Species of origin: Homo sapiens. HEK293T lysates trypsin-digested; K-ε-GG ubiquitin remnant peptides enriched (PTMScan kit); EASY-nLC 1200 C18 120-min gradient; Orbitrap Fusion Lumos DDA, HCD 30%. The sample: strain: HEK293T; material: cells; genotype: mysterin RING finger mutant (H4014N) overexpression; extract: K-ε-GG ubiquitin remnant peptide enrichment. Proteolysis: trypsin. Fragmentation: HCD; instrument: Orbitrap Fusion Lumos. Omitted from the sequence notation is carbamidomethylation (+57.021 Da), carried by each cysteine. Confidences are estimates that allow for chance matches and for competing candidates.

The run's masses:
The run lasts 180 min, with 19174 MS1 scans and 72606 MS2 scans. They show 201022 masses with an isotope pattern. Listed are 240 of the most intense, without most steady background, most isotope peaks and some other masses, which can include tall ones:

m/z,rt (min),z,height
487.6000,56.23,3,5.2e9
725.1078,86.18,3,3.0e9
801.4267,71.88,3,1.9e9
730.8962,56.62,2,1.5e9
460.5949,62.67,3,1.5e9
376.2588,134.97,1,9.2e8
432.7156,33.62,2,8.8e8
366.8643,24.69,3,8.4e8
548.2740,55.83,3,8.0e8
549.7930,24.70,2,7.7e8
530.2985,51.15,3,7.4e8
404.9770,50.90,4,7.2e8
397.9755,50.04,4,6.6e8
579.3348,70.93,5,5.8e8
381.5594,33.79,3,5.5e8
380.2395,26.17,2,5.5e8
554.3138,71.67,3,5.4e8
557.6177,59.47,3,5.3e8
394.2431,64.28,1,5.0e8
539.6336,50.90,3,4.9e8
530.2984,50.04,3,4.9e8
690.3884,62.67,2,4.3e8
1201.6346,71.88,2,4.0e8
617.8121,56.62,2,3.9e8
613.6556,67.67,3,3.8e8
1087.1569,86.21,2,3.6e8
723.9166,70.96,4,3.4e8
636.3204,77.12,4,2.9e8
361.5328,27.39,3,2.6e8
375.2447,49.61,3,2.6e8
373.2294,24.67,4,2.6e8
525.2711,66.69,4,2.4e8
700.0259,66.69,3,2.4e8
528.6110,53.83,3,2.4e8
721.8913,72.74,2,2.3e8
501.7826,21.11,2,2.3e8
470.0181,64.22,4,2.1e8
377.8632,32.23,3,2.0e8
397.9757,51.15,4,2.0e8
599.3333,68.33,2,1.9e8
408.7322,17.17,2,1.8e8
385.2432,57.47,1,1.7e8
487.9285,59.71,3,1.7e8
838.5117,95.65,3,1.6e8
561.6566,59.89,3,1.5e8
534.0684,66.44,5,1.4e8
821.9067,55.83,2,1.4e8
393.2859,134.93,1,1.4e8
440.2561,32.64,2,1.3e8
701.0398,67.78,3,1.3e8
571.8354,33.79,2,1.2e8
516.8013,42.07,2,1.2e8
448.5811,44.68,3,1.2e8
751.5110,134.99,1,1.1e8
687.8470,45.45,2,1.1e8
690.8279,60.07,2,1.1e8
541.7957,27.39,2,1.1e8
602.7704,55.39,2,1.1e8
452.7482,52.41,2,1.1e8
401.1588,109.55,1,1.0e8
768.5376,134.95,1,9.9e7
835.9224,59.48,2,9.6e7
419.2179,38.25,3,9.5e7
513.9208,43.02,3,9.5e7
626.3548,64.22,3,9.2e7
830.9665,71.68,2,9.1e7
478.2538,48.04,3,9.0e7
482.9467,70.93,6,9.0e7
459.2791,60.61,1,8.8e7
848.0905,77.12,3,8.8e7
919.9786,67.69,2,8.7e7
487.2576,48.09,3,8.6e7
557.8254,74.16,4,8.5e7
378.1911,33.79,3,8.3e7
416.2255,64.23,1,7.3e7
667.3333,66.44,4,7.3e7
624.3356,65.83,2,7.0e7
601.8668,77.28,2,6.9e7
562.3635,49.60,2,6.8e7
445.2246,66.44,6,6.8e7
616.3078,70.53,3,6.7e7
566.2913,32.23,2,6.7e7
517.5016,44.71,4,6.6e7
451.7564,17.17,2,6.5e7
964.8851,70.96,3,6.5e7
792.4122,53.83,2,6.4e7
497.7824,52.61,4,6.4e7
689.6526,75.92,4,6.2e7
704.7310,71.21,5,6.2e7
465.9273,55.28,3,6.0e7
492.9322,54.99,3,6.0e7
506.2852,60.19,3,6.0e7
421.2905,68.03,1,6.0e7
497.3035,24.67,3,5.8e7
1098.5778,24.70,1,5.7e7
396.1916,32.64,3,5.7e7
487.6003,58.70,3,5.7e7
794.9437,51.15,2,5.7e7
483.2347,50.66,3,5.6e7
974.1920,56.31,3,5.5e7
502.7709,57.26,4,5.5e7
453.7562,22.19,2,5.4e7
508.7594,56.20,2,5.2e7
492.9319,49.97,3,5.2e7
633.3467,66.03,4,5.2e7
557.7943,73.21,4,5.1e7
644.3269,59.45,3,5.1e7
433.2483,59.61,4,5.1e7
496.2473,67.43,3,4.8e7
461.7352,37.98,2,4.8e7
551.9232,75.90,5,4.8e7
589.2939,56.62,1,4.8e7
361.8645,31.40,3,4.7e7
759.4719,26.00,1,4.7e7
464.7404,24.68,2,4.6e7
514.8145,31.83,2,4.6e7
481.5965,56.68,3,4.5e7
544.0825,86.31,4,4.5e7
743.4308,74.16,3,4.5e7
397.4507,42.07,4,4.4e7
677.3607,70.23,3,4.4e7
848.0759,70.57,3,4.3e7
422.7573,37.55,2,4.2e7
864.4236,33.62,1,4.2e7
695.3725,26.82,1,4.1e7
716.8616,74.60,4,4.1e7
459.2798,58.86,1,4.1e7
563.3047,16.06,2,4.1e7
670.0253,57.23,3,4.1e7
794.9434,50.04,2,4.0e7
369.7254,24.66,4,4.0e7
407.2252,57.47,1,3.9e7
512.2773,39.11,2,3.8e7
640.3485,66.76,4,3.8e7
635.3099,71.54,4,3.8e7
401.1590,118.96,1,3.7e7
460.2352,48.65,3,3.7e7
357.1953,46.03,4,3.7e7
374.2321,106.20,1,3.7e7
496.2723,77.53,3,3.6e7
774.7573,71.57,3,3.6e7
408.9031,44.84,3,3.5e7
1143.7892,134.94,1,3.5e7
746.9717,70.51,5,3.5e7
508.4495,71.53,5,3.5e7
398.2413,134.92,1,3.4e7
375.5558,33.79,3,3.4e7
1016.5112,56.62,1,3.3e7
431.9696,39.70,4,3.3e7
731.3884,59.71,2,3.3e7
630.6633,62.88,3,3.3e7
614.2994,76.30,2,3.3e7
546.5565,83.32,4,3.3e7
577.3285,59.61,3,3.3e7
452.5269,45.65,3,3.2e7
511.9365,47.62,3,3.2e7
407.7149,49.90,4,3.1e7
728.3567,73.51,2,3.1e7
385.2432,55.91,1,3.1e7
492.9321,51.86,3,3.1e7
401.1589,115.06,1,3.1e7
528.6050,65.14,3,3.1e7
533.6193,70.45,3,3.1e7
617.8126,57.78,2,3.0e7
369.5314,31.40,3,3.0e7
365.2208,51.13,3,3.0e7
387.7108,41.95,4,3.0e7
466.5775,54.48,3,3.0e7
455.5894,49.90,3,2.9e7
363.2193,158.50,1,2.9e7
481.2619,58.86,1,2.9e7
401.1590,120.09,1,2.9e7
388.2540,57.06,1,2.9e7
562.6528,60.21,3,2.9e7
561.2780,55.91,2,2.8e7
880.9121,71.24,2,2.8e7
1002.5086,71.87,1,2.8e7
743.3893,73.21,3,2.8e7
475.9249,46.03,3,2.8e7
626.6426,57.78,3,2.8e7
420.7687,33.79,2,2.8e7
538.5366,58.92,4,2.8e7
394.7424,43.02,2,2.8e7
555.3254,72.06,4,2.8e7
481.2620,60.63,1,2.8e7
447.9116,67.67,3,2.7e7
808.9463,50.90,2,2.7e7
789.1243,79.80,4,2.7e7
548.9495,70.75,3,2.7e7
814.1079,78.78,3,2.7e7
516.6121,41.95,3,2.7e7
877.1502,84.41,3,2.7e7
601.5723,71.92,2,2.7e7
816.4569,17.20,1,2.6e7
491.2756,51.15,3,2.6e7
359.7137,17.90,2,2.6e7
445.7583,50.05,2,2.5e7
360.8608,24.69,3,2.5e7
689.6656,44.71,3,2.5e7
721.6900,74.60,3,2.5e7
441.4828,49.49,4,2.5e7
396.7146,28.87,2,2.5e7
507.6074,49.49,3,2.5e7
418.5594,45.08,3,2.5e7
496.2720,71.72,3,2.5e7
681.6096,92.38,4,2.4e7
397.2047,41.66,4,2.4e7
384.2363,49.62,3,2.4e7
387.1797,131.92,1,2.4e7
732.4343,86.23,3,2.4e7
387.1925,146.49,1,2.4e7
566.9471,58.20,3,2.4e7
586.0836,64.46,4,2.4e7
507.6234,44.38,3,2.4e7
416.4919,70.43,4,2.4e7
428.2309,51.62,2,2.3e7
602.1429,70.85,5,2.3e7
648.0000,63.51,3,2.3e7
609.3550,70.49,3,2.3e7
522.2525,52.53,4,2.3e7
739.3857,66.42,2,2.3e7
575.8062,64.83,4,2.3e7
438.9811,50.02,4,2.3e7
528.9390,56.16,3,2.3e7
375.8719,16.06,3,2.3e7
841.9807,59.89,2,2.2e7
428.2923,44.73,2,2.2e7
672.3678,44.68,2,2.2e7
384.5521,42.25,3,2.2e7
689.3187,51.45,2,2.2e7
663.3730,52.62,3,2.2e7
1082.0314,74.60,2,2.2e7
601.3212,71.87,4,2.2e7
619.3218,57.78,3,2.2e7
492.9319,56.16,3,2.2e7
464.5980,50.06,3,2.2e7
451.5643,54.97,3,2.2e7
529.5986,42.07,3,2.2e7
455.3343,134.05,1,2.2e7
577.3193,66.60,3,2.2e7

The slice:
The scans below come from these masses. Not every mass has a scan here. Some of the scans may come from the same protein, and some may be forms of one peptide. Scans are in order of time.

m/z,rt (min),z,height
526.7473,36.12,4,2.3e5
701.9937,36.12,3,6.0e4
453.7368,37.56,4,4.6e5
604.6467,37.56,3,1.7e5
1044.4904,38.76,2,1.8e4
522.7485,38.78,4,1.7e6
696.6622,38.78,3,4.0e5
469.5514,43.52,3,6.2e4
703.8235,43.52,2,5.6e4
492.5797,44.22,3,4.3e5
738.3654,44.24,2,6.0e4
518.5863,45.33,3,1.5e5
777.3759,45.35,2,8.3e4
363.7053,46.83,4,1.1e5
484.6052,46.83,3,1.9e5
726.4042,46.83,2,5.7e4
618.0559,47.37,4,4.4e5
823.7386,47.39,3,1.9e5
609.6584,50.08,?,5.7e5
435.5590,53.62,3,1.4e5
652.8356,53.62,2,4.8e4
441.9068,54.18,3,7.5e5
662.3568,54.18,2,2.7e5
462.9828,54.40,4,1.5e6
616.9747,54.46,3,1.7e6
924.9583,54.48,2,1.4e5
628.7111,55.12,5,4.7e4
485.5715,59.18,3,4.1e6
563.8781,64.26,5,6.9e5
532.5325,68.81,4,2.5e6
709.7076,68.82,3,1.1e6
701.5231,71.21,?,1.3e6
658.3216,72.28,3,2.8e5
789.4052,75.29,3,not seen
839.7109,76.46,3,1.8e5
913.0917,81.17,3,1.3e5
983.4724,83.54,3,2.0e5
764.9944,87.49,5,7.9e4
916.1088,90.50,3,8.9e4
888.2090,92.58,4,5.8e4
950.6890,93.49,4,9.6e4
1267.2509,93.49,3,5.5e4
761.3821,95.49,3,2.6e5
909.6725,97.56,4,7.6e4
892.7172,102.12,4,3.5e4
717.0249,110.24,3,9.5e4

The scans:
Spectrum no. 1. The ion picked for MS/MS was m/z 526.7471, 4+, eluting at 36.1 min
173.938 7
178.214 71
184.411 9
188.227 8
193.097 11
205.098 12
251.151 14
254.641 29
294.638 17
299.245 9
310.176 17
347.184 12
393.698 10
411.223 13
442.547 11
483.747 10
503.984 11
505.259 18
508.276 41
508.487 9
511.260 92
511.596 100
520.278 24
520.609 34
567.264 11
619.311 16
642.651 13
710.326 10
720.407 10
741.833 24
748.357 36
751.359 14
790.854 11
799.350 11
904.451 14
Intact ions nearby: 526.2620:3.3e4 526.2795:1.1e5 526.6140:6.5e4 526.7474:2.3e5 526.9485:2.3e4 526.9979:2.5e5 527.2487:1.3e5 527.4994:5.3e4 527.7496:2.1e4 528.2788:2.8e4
Interpretation: HLNK(+114.04)M(+15.99)QNHGYENPTYK, high
Protein: Amyloid beta precursor like protein 2 (APLP2, Q06481)
What each peak is: 310.18 -> y2; 411.22 -> y3; 508.28 -> y4; 254.64 -> y4 2+; 751.36 -> y6; 251.15 -> b2; 567.26 -> b8 2+; 741.83 -> b11 2+; 347.18 -> b3-H2O

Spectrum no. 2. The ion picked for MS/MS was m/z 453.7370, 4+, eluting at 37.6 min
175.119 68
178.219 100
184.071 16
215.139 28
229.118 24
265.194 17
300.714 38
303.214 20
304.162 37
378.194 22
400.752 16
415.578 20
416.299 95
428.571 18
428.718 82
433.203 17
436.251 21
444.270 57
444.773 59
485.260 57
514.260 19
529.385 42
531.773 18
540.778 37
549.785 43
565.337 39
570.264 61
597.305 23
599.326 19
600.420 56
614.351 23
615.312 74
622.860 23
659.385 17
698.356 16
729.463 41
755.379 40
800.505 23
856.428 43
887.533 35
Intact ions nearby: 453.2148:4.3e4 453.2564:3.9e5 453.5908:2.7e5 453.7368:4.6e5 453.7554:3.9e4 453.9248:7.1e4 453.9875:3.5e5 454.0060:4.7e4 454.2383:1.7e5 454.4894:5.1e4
Interpretation: TK(+114.04)DGVVEITGKHEER, very high
Protein: Heat shock protein beta-1 (HSPB1, P04792)
What each peak is: 175.12 -> y1; 304.16 -> y2; 433.20 -> y3; 570.26 -> y4; 698.36 -> y5; 755.38 -> y6; 378.19 -> y6 2+; 856.43 -> y7; 428.72 -> y7 2+; 485.26 -> y8 2+; 549.79 -> y9 2+; 599.33 -> y10 2+; 615.31 -> b5; 540.78 -> y9-H2O 2+; 597.31 -> b5-H2O; 215.14 -> IT internal; 229.12 -> VE internal; 514.26 -> K(+114.04)DGV internal

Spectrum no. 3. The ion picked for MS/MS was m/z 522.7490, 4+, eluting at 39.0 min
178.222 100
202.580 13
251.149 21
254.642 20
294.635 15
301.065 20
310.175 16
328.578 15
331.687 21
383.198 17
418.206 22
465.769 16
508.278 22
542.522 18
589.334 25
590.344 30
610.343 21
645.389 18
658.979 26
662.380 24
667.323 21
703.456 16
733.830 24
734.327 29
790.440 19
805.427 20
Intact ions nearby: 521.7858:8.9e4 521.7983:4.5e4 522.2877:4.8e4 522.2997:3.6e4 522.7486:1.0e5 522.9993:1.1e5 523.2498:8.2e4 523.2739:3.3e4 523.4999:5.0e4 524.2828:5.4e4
Relative to scan 1, this peptide measures about 15.99 Da lighter. Shared peaks include that scan's b2, y2, y4 and y4 2+. Shifted by that mass, divided by the ion's charge: scan 1's b11 2+ to 733.83.
Interpretation: HLNK(+114.04)MQNHGYENPTYK, high
Protein: Amyloid beta precursor like protein 2 (APLP2, Q06481)
What each peak is: 310.18 -> y2; 508.28 -> y4; 254.64 -> y4 2+; 251.15 -> b2; 733.83 -> b11 2+; 734.33 -> y6-NH3

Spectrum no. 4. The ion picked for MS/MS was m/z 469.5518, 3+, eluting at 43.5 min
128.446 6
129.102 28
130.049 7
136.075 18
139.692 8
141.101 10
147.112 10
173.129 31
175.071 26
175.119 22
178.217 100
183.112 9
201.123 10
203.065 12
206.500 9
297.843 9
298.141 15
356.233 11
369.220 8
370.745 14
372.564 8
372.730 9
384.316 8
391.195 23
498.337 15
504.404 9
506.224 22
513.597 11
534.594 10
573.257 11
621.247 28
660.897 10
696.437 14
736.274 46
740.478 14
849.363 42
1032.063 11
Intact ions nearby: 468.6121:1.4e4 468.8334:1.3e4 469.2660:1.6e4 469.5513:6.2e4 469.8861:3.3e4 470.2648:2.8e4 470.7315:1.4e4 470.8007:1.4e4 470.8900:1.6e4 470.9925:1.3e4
Interpretation: DSIK(+114.04)LDDDSER, very high
Protein: Cullin-associated NEDD8-dissociated protein 1 (CAND1, Q86VP6)
What each peak is: 175.12 -> y1; 391.20 -> y3; 506.22 -> y4; 621.25 -> y5; 736.27 -> y6; 849.36 -> y7; 203.07 -> b2; 298.14 -> b3-H2O; 175.07 -> a2

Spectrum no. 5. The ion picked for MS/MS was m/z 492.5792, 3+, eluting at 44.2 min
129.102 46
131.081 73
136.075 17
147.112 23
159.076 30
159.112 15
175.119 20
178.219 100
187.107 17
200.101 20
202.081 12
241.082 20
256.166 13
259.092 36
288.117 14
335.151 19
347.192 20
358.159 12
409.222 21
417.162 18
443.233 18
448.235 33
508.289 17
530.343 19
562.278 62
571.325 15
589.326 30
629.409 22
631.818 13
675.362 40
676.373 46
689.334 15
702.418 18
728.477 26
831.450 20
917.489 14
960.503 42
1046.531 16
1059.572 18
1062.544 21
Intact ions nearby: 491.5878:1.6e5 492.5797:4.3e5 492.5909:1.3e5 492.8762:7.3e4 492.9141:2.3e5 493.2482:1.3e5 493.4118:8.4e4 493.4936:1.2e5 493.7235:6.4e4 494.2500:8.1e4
Interpretation: SAEEVEEIK(+114.04)AEK, very high
Protein: Peptidyl-prolyl cis-trans isomerase-like 4 (PPIL4, Q8WUA2)
What each peak is: 147.11 -> y1; 347.19 -> y3; 589.33 -> y4; 702.42 -> y5; 831.45 -> y6; 960.50 -> y7; 1059.57 -> y8; 159.08 -> b2; 288.12 -> b3; 417.16 -> b4; 129.10 -> y1-H2O; 571.33 -> y4-H2O; 131.08 -> a2; 358.16 -> EEV internal

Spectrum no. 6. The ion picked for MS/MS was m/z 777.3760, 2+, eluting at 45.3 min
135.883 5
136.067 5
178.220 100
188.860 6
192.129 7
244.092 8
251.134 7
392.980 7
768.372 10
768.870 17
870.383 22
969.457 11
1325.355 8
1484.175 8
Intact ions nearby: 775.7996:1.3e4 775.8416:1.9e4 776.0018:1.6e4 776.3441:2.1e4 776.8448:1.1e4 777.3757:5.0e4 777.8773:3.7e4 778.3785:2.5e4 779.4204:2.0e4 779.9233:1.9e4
Interpretation: QDVK(+114.04)VFSEDGTSK, high
Protein: Growth factor receptor-bound protein 10 (GRB10, Q13322)
What each peak is: 870.38 -> y8; 969.46 -> y9; 244.09 -> b2; 768.37 -> p-H2O 2+; 768.87 -> p-NH3 2+

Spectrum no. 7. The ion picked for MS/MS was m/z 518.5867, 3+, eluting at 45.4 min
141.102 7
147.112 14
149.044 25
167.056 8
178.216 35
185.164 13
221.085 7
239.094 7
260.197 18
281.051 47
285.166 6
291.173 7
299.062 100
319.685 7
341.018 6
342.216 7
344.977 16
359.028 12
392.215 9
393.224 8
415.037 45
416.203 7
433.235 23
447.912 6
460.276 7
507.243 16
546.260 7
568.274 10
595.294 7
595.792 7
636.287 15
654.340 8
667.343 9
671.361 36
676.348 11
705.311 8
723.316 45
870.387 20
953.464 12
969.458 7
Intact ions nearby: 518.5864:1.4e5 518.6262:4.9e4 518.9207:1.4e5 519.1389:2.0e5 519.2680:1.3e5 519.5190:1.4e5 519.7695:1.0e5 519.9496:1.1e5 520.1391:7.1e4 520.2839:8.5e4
Interpretation: QDVK(+114.04)VFSEDGTSK, very high
Protein: Growth factor receptor-bound protein 10 (GRB10, Q13322)
What each peak is: 147.11 -> y1; 392.22 -> y4; 507.24 -> y5; 636.29 -> y6; 723.32 -> y7; 870.39 -> y8; 969.46 -> y9; 705.31 -> y7-H2O; 568.27 -> b4-NH3; 667.34 -> b5-NH3

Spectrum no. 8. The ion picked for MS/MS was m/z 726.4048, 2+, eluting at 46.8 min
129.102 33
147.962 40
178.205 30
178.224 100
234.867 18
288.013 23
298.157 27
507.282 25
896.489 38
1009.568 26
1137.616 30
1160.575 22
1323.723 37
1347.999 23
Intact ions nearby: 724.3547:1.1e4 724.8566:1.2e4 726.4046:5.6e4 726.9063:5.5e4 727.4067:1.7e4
Interpretation: KWQIFK(+114.04)TSATK, very high
Protein: ADP-ribosylation factor-like protein 1 (ARL1, P40616)
What each peak is: 507.28 -> y5; 896.49 -> y7; 1009.57 -> y8; 1137.62 -> y9; 1323.72 -> y10; 129.10 -> y1-H2O; 298.16 -> b2-NH3

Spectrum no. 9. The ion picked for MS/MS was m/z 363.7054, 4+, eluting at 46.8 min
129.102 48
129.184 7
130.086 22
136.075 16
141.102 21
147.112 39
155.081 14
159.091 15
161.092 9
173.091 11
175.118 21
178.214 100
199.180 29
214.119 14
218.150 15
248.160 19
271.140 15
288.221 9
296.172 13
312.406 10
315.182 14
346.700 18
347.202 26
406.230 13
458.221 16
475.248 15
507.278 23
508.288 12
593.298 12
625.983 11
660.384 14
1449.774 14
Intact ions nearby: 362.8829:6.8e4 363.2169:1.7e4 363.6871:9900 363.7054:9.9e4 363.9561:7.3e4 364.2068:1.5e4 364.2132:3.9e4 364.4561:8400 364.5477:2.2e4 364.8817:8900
Interpretation: KWQIFK(+114.04)TSATK, high
Protein: ADP-ribosylation factor-like protein 1 (ARL1, P40616)
What each peak is: 147.11 -> y1; 248.16 -> y2; 406.23 -> y4; 507.28 -> y5; 315.18 -> b2; 129.10 -> y1-H2O; 130.09 -> y1-NH3; 159.09 -> immonium W

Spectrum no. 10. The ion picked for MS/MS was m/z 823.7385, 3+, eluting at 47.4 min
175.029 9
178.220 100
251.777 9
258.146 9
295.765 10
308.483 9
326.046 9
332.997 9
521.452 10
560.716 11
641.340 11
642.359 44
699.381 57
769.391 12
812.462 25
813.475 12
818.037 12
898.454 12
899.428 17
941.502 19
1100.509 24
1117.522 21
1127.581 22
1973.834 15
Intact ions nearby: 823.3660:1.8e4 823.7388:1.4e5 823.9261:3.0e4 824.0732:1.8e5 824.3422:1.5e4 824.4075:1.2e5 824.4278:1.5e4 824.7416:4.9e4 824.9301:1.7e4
Interpretation: VLQHYQESDK(+114.04)GEELGPGNVQK, high
Protein: Mitochondrial carrier homolog 2 (MTCH2, Q9Y6C9)
What each peak is: 642.36 -> y6; 699.38 -> y7; 812.46 -> y8; 941.50 -> y9; 1127.58 -> y11; 641.34 -> b5; 769.39 -> b6; 898.45 -> b7; 1100.51 -> b9; 258.15 -> y2-NH3

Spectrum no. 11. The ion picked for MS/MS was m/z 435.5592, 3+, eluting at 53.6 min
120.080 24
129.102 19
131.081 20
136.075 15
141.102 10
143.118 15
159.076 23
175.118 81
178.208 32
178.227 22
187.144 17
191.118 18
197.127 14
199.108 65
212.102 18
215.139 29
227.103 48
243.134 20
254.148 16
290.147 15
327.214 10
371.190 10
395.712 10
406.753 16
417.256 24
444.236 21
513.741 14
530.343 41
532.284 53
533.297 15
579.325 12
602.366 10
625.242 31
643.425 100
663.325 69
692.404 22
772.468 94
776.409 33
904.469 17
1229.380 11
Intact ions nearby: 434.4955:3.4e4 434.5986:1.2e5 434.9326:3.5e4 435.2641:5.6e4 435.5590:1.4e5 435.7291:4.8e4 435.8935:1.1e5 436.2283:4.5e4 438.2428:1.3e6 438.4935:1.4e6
Interpretation: GTLEQIMK(+114.04)DR, very high
Protein: Serine/threonine-protein kinase MARK2 (MARK2, Q7KZI7) (or a close relative)
What each peak is: 175.12 -> y1; 290.15 -> y2; 532.28 -> y3; 663.33 -> y4; 776.41 -> y5; 904.47 -> y6; 159.08 -> b2; 254.15 -> b3-H2O; 131.08 -> a2; 371.19 -> LEQ internal

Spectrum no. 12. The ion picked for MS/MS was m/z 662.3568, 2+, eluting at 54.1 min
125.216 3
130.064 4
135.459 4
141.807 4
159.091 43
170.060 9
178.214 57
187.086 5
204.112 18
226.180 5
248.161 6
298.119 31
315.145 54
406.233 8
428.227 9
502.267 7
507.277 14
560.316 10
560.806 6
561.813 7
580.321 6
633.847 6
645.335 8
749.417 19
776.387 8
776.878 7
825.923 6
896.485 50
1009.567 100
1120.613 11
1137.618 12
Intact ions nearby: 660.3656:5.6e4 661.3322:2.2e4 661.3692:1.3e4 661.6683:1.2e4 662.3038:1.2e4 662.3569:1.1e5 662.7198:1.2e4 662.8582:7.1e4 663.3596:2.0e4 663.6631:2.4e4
Compared with scan 9, this peptide measures about 128.09 Da lighter. Recurring here: that scan's y2, y4 and y5.
Interpretation: WQIFK(+114.04)TSATK, very high
Protein: ADP-ribosylation factor-like protein 1 (ARL1, P40616)
What each peak is: 248.16 -> y2; 406.23 -> y4; 507.28 -> y5; 749.42 -> y6; 896.49 -> y7; 1009.57 -> y8; 1137.62 -> y9; 315.15 -> b2; 428.23 -> b3; 560.32 -> y9-H2O 2+; 560.81 -> y9-NH3 2+; 298.12 -> b2-NH3; 159.09 -> immonium W

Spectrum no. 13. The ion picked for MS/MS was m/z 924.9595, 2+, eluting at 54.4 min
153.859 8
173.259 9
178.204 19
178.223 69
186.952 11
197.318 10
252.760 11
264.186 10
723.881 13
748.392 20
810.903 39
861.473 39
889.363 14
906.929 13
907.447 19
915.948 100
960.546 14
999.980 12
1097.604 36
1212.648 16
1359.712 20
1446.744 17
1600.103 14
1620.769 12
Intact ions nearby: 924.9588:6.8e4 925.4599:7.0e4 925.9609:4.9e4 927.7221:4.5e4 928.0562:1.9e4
Interpretation: EVSSSFDHVIK(+114.04)ETTR, very high
Protein: Mitochondrial carrier homolog 2 (MTCH2, Q9Y6C9)
What each peak is: 748.39 -> y5; 861.47 -> y6; 960.55 -> y7; 1097.60 -> y8; 1212.65 -> y9; 1359.71 -> y10; 1446.74 -> y11; 723.88 -> y11 2+; 1620.77 -> y13; 810.90 -> y13 2+; 889.36 -> b8; 915.95 -> p-H2O 2+

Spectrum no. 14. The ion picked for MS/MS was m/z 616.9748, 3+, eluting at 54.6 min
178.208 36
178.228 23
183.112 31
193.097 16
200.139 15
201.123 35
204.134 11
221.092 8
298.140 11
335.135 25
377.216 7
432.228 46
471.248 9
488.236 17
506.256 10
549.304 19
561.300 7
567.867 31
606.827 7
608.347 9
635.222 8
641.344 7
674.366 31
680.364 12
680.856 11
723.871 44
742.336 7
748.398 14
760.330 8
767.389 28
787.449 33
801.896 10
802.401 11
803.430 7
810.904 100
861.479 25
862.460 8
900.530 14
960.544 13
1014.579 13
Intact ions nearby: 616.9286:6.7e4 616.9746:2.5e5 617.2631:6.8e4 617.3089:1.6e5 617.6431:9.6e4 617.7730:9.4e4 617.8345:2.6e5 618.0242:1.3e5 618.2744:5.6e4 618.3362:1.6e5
Same neutral mass as scan 13, in a different charge state and at about the same time. The peaks in common include that scan's y5, y6, y7, y11 2+ and y13 2+.
Interpretation: EVSSSFDHVIK(+114.04)ETTR, very high
Protein: Mitochondrial carrier homolog 2 (MTCH2, Q9Y6C9)
What each peak is: 377.22 -> y3; 506.26 -> y4; 748.40 -> y5; 861.48 -> y6; 960.54 -> y7; 549.30 -> y8 2+; 606.83 -> y9 2+; 680.36 -> y10 2+; 723.87 -> y11 2+; 767.39 -> y12 2+; 810.90 -> y13 2+; 801.90 -> y13-H2O 2+; 802.40 -> y13-NH3 2+; 298.14 -> b3-H2O; 201.12 -> a2

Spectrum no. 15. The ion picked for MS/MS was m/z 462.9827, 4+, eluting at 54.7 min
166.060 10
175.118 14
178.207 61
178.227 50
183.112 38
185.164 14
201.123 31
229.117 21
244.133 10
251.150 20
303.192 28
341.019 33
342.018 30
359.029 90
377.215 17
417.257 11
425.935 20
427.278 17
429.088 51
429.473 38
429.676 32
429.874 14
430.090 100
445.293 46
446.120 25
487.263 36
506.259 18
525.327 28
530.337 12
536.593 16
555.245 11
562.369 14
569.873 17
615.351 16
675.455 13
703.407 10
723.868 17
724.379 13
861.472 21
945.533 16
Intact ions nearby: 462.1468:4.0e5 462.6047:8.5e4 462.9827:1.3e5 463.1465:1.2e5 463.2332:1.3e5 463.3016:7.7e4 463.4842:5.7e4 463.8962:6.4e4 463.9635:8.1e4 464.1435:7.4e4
The same neutral mass as scan 14, at another charge and at about the same time. Shared peaks include scan 14's y3, y4, y6 and y11 2+.
Interpretation: EVSSSFDHVIK(+114.04)ETTR, high
Protein: Mitochondrial carrier homolog 2 (MTCH2, Q9Y6C9)
What each peak is: 175.12 -> y1; 377.22 -> y3; 506.26 -> y4; 861.47 -> y6; 723.87 -> y11 2+; 229.12 -> b2; 201.12 -> a2

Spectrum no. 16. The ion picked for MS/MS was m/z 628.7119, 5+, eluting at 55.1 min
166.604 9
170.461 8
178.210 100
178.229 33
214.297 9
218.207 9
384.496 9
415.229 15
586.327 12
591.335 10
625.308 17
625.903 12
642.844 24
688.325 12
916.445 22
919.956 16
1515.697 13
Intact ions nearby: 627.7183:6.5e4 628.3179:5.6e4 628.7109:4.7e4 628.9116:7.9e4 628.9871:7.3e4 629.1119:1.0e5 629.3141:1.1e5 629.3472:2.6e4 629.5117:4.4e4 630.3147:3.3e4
Interpretation: no reliable match

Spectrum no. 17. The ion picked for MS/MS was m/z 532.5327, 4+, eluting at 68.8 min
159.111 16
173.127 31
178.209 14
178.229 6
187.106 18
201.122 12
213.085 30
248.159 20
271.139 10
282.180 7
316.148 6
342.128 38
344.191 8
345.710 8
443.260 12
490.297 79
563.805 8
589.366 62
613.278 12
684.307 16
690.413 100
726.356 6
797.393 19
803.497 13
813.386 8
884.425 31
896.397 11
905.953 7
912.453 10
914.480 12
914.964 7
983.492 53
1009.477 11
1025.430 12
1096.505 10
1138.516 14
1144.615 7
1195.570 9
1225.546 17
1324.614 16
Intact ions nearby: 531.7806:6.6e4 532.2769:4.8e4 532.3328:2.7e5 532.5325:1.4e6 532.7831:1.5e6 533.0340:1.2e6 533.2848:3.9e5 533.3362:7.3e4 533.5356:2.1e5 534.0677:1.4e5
Interpretation: VSLDVNHFAPDELTVK(+114.04)TK, very high
Protein: Heat shock protein beta-1 (HSPB1, P04792)
What each peak is: 248.16 -> y2; 490.30 -> y3; 589.37 -> y4; 690.41 -> y5; 345.71 -> y5 2+; 803.50 -> y6; 1144.62 -> y9; 187.11 -> b2; 912.45 -> b8; 983.49 -> b9; 1195.57 -> b11; 1324.61 -> b12; 563.81 -> y9-H2O 2+; 905.95 -> y15-NH3 2+; 282.18 -> b3-H2O; 159.11 -> a2; 173.13 -> SL-CO internal; 201.12 -> SL internal; 213.09 -> PD internal; 316.15 -> SLD internal; 342.13 -> PDE internal; 344.19 -> K(+114.04)T internal; 443.26 -> TVK(+114.04) internal

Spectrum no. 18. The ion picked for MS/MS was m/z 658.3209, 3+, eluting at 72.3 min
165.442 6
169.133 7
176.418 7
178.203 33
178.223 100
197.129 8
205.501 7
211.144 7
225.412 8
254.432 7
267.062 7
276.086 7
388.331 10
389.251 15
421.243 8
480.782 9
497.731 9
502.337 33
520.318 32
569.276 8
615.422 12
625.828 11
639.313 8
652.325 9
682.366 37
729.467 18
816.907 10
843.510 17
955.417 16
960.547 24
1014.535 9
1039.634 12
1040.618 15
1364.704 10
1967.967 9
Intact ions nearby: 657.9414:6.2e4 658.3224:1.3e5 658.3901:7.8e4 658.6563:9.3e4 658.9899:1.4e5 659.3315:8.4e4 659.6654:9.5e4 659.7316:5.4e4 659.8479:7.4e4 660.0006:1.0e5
Interpretation: IPFYMSTDCENLLK(+114.04)K, high; alternatively IPFYMSTDCENLLKK(+114.04), very low
Positional isomers that this scan does not fully resolve.
Protein: Serine/threonine-protein kinase MARK2 (MARK2, Q7KZI7) (or a close relative)
What each peak is (best match): 389.25 -> y2; 502.34 -> y3; 615.42 -> y4; 729.47 -> y5; 211.14 -> b2; 652.33 -> b5; 955.42 -> b8; 421.24 -> y6-NH3 2+

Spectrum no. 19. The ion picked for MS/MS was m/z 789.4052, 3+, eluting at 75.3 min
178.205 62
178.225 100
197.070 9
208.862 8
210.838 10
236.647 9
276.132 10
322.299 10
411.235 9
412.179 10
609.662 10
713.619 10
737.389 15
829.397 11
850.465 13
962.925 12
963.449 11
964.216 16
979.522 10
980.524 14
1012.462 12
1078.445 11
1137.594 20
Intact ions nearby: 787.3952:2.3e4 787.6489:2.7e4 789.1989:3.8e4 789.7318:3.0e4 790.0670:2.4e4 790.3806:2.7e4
Interpretation: unassigned

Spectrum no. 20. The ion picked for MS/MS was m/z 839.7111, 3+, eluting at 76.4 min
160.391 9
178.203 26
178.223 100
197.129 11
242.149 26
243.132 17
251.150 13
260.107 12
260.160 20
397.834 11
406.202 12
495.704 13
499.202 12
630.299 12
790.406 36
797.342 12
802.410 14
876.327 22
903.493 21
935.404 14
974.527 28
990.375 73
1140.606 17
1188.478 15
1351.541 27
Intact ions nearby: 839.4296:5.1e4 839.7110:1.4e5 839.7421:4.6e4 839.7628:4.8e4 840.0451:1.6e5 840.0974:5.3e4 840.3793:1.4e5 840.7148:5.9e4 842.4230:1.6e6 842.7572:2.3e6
Interpretation: M(+15.99)QNHGYENPTYK(+114.04)YLEQMQI, high
Protein: Amyloid beta precursor like protein 2 (APLP2, Q06481)
What each peak is: 260.16 -> y2; 876.33 -> b7; 990.38 -> b8; 1188.48 -> b10; 1351.54 -> b11; 797.34 -> b12 2+; 935.40 -> b14 2+; 242.15 -> y2-H2O; 243.13 -> y2-NH3; 630.30 -> y5-H2O

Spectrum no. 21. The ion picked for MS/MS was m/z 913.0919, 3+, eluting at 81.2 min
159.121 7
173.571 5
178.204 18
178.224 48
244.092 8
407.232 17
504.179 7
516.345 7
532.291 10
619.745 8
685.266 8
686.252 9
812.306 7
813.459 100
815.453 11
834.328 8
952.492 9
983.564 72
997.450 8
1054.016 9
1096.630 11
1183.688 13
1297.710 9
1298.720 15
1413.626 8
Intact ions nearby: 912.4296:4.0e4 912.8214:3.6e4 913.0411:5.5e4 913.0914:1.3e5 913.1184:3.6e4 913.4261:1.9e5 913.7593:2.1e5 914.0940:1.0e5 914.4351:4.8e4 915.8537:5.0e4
Interpretation: QDMEQAMTSSEMANSLGLPALK(+114.04)DR, high
Protein: ADP-ribosylation factor-like protein 1 (ARL1, P40616)
What each peak is: 532.29 -> y3; 813.46 -> y6; 407.23 -> y6 2+; 983.56 -> y8; 1096.63 -> y9; 1183.69 -> y10; 1297.71 -> y11; 952.49 -> y17 2+; 244.09 -> b2; 504.18 -> b4; 834.33 -> b7; 685.27 -> b6-H2O; 686.25 -> b6-NH3

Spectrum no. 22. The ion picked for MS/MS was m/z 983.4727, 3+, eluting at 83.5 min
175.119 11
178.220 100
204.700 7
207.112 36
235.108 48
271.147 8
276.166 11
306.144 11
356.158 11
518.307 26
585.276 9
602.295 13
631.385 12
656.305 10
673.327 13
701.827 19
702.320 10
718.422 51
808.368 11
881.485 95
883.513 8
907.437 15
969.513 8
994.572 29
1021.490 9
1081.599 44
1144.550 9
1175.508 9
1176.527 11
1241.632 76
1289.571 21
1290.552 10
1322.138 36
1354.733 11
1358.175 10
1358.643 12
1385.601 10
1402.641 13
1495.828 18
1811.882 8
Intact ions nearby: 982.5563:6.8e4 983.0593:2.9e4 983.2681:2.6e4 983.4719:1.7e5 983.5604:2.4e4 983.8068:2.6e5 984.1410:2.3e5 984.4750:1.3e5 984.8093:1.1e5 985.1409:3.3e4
Interpretation: AYAPSGNFVACGGLDNICSIYSLK(+114.04)TR, very high
Protein: Guanine nucleotide-binding protein G(I)/G(S)/G(T) subunit beta-2 (GNB2, P62879)
What each peak is: 175.12 -> y1; 276.17 -> y2; 518.31 -> y3; 631.39 -> y4; 718.42 -> y5; 881.49 -> y6; 994.57 -> y7; 1081.60 -> y8; 1241.63 -> y9; 1354.73 -> y10; 1021.49 -> y17 2+; 1144.55 -> y19 2+; 1322.14 -> y23 2+; 235.11 -> b2; 306.14 -> b3; 808.37 -> b8; 907.44 -> b9; 207.11 -> a2; 356.16 -> PSGN internal; 602.30 -> PSGNFV internal

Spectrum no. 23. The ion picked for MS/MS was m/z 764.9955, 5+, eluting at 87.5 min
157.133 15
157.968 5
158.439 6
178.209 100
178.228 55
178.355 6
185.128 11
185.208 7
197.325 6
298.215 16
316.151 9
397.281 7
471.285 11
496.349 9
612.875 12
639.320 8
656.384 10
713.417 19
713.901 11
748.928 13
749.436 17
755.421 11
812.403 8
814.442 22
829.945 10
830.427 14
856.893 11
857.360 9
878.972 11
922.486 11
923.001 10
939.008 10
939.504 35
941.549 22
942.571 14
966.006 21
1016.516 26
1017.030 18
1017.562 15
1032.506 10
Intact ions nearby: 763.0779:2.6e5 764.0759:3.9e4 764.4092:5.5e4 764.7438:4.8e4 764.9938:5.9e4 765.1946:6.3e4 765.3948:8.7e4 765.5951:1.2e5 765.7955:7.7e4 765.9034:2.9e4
Interpretation: AILVVFANKQDMEQAMTSSEMANSLGLPALK(+114.04)DRK, low; alternatively AILVVFANKQDMEQAMTSSEMANSLGLPALKDRK(+114.04), low
Positional isomers that this scan does not fully resolve.
Protein: ADP-ribosylation factor-like protein 1 (ARL1, P40616)
What each peak is (best match): 941.55 -> y7; 471.29 -> y7 2+; 612.88 -> y10 2+; 656.38 -> y11 2+; 713.42 -> y12 2+; 748.93 -> y13 2+; 814.44 -> y14 2+; 878.97 -> y15 2+; 922.49 -> y16 2+; 966.01 -> y17 2+; 1016.52 -> y18 2+; 185.13 -> b2; 298.22 -> b3; 397.28 -> b4; 496.35 -> b5; 829.95 -> b15 2+; 157.13 -> a2; 749.44 -> y13 2+ 13C

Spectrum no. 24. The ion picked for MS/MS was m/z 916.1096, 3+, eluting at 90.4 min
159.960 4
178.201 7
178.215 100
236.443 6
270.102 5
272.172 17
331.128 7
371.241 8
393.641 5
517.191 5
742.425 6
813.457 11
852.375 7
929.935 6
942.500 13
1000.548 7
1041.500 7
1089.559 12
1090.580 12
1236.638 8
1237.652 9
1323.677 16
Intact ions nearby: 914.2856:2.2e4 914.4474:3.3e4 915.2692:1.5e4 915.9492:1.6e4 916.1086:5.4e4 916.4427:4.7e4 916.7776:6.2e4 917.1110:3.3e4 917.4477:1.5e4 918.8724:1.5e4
Interpretation: GGESIFGQLYGDQASFFEAEK(+114.04)VPR, high
Protein: Peptidyl-prolyl cis-trans isomerase-like 4 (PPIL4, Q8WUA2)
What each peak is: 272.17 -> y2; 371.24 -> y3; 742.43 -> y5; 813.46 -> y6; 942.50 -> y7; 1089.56 -> y8; 1236.64 -> y9; 1323.68 -> y10; 331.13 -> b4; 1041.50 -> y17-NH3 2+; 1237.65 -> y9 13C

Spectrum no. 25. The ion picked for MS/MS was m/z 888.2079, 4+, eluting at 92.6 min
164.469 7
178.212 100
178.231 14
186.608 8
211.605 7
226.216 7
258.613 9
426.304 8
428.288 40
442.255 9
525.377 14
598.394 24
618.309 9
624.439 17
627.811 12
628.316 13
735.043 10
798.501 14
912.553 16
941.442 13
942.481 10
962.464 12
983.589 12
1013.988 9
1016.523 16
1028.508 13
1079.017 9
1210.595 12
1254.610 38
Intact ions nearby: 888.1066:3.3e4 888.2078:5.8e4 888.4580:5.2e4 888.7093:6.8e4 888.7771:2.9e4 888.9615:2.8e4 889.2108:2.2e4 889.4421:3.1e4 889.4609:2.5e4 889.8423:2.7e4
Interpretation: KAILVVFANK(+114.04)QDMEQAMTSSEMANSLGLPALK, high
Protein: ADP-ribosylation factor-like protein 1 (ARL1, P40616)
What each peak is: 428.29 -> y4; 598.39 -> y6; 912.55 -> y9; 983.59 -> y10; 426.30 -> b4; 525.38 -> b5; 624.44 -> b6; 1016.52 -> b17 2+; 942.48 -> b16-NH3 2+

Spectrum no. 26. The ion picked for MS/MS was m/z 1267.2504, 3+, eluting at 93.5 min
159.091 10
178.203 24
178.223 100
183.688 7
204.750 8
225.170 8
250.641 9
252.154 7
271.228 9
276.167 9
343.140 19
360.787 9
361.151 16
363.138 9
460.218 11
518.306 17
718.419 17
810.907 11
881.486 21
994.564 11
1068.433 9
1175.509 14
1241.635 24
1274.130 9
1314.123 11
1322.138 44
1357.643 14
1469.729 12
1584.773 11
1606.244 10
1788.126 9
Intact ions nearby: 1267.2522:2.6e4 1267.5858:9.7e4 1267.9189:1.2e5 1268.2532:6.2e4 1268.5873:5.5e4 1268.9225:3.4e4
Against scan 22, this peptide measures about 851.33 Da heavier. The peaks in common include that scan's y2, y3, y5, y6, y7, y9 and y23 2+.
Interpretation: SSWVMTCAYAPSGNFVACGGLDNICSIYSLK(+114.04)TR, high
Protein: Guanine nucleotide-binding protein G(I)/G(S)/G(T) subunit beta-2 (GNB2, P62879)
What each peak is: 276.17 -> y2; 518.31 -> y3; 718.42 -> y5; 881.49 -> y6; 994.56 -> y7; 1241.64 -> y9; 1322.14 -> y23 2+; 1357.64 -> y24 2+; 361.15 -> b3; 460.22 -> b4; 343.14 -> b3-H2O; 1068.43 -> b9-H2O; 159.09 -> immonium W

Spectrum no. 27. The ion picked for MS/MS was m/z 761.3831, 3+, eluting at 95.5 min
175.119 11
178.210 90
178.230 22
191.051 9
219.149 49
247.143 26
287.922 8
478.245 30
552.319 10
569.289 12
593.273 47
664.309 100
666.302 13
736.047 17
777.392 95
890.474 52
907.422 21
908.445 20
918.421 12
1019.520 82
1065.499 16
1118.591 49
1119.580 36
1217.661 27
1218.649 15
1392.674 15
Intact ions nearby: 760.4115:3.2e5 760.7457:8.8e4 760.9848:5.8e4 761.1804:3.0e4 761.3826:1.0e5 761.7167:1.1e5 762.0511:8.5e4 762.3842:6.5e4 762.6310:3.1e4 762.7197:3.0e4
Interpretation: VFSEDGTSK(+114.04)VVEILADMTAR, very high
Protein: Growth factor receptor-bound protein 10 (GRB10, Q13322)
What each peak is: 175.12 -> y1; 478.25 -> y4; 593.27 -> y5; 664.31 -> y6; 777.39 -> y7; 890.47 -> y8; 1019.52 -> y9; 1118.59 -> y10; 1217.66 -> y11; 247.14 -> b2; 1065.50 -> b9; 1392.67 -> b12; 219.15 -> a2

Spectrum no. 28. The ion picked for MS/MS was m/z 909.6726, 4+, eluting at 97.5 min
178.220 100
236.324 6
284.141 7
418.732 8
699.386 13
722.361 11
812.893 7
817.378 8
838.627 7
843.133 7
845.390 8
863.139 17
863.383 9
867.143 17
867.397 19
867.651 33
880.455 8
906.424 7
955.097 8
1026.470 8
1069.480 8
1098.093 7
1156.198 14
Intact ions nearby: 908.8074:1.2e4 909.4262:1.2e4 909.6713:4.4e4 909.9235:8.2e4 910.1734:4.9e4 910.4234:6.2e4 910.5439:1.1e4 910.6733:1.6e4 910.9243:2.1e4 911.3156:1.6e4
Interpretation: no reliable match

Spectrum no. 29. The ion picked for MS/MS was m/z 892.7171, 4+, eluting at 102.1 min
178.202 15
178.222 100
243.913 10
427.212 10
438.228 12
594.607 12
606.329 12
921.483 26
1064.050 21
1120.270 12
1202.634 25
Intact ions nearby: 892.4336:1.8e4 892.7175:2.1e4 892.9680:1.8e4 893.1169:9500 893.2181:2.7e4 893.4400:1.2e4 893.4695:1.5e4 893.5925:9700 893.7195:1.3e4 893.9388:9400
Interpretation: EAK(+114.04)TQAILLEMVGDLPDADIKPPENVLFVCK, low
Protein: Peptidyl-prolyl cis-trans isomerase-like 4 (PPIL4, Q8WUA2), if the peptide is right
What each peak is: 1202.63 -> y10; 921.48 -> y16 2+; 1064.05 -> y19 2+; 606.33 -> b10 2+

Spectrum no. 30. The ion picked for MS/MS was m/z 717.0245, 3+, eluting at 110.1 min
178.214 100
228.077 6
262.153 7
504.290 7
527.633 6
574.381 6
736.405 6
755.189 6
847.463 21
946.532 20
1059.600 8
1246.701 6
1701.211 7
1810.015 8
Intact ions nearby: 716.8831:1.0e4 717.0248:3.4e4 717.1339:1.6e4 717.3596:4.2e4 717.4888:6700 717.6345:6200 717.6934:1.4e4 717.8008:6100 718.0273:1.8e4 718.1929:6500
Interpretation: GTGLDEAMEWLVETLK(+114.04)SR, high
Protein: ADP-ribosylation factor-like protein 1 (ARL1, P40616)
What each peak is: 262.15 -> y2; 504.29 -> y3; 847.46 -> y6; 946.53 -> y7

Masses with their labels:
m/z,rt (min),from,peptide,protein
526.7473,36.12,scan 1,HLNK(+114.04)M(+15.99)QNHGYENPTYK,APLP2
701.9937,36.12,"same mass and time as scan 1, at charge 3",HLNK(+114.04)M(+15.99)QNHGYENPTYK,APLP2
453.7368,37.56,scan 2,TK(+114.04)DGVVEITGKHEER,HSPB1
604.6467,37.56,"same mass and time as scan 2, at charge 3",TK(+114.04)DGVVEITGKHEER,HSPB1
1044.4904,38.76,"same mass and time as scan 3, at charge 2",HLNK(+114.04)MQNHGYENPTYK,APLP2
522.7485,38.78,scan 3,HLNK(+114.04)MQNHGYENPTYK,APLP2
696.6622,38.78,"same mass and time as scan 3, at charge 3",HLNK(+114.04)MQNHGYENPTYK,APLP2
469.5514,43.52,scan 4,DSIK(+114.04)LDDDSER,CAND1
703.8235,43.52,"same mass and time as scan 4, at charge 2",DSIK(+114.04)LDDDSER,CAND1
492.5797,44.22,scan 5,SAEEVEEIK(+114.04)AEK,PPIL4
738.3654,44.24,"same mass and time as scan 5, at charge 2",SAEEVEEIK(+114.04)AEK,PPIL4
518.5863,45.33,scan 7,QDVK(+114.04)VFSEDGTSK,GRB10
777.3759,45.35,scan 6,QDVK(+114.04)VFSEDGTSK,GRB10
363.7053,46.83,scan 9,KWQIFK(+114.04)TSATK,ARL1
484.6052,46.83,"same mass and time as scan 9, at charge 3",KWQIFK(+114.04)TSATK,ARL1
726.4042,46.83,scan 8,KWQIFK(+114.04)TSATK,ARL1
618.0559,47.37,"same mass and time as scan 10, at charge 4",VLQHYQESDK(+114.04)GEELGPGNVQK,MTCH2
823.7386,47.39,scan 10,VLQHYQESDK(+114.04)GEELGPGNVQK,MTCH2
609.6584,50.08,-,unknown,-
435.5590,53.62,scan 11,GTLEQIMK(+114.04)DR,MARK2 (or a close relative)
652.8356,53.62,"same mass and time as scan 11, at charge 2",GTLEQIMK(+114.04)DR,MARK2 (or a close relative)
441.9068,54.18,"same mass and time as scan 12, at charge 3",WQIFK(+114.04)TSATK,ARL1
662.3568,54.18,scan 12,WQIFK(+114.04)TSATK,ARL1
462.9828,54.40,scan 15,EVSSSFDHVIK(+114.04)ETTR,MTCH2
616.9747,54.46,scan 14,EVSSSFDHVIK(+114.04)ETTR,MTCH2
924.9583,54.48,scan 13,EVSSSFDHVIK(+114.04)ETTR,MTCH2
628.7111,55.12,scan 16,unknown,-
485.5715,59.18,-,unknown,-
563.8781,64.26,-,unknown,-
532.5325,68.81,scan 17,VSLDVNHFAPDELTVK(+114.04)TK,HSPB1
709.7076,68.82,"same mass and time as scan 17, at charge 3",VSLDVNHFAPDELTVK(+114.04)TK,HSPB1
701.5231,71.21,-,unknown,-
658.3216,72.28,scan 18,IPFYMSTDCENLLK(+114.04)K (site uncertain),MARK2 (or a close relative)
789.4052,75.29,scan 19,unknown,-
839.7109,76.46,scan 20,M(+15.99)QNHGYENPTYK(+114.04)YLEQMQI,APLP2
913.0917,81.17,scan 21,QDMEQAMTSSEMANSLGLPALK(+114.04)DR,ARL1
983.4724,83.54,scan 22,AYAPSGNFVACGGLDNICSIYSLK(+114.04)TR,GNB2
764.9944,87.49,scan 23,AILVVFANKQDMEQAMTSSEMANSLGLPALK(+114.04)DRK (site uncertain),ARL1
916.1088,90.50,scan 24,GGESIFGQLYGDQASFFEAEK(+114.04)VPR,PPIL4
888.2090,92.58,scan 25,KAILVVFANK(+114.04)QDMEQAMTSSEMANSLGLPALK,ARL1
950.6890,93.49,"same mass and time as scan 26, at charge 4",SSWVMTCAYAPSGNFVACGGLDNICSIYSLK(+114.04)TR,GNB2
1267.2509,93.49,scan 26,SSWVMTCAYAPSGNFVACGGLDNICSIYSLK(+114.04)TR,GNB2
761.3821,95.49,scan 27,VFSEDGTSK(+114.04)VVEILADMTAR,GRB10
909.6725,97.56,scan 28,unknown,-
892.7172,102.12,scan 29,EAK(+114.04)TQAILLEMVGDLPDADIKPPENVLFVCK (uncertain),"PPIL4, if the peptide is right"
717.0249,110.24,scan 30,GTGLDEAMEWLVETLK(+114.04)SR,ARL1

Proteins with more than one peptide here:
- Scans 1, 3 and 20: 2 peptides of Amyloid beta precursor like protein 2 (APLP2, Q06481). These scans cover residues 741-763 of its 763 residues.
- Scans 2 and 17: 2 peptides of Heat shock protein beta-1 (HSPB1, P04792). These scans cover residues 97-127 of its 205 residues.
- Scans 5 and 24: 2 peptides of Peptidyl-prolyl cis-trans isomerase-like 4 (PPIL4, Q8WUA2). These scans cover residues 62-85 and 204-215 of its 492 residues. Scan 29 may belong here too.
- Scans 6, 7 and 27: 2 peptides of Growth factor receptor-bound protein 10 (GRB10, Q13322). These scans cover residues 168-191 of its 594 residues.
- Scans 8, 9, 12, 21, 23, 25 and 30: 6 peptides of ADP-ribosylation factor-like protein 1 (ARL1, P40616). These scans cover residues 118-180 of its 181 residues.
- Scans 10, 13, 14 and 15: 2 peptides of Mitochondrial carrier homolog 2 (MTCH2, Q9Y6C9). These scans cover residues 91-126 of its 303 residues.
- Scans 11 and 18: 2 peptides of Serine/threonine-protein kinase MARK2 (MARK2, Q7KZI7). These scans cover residues 269-283 and 293-302 of its 788 residues. Each could also come from a close relative.
- Scans 22 and 26: 2 peptides of Guanine nucleotide-binding protein G(I)/G(S)/G(T) subunit beta-2 (GNB2, P62879). These scans cover residues 97-129 of its 340 residues.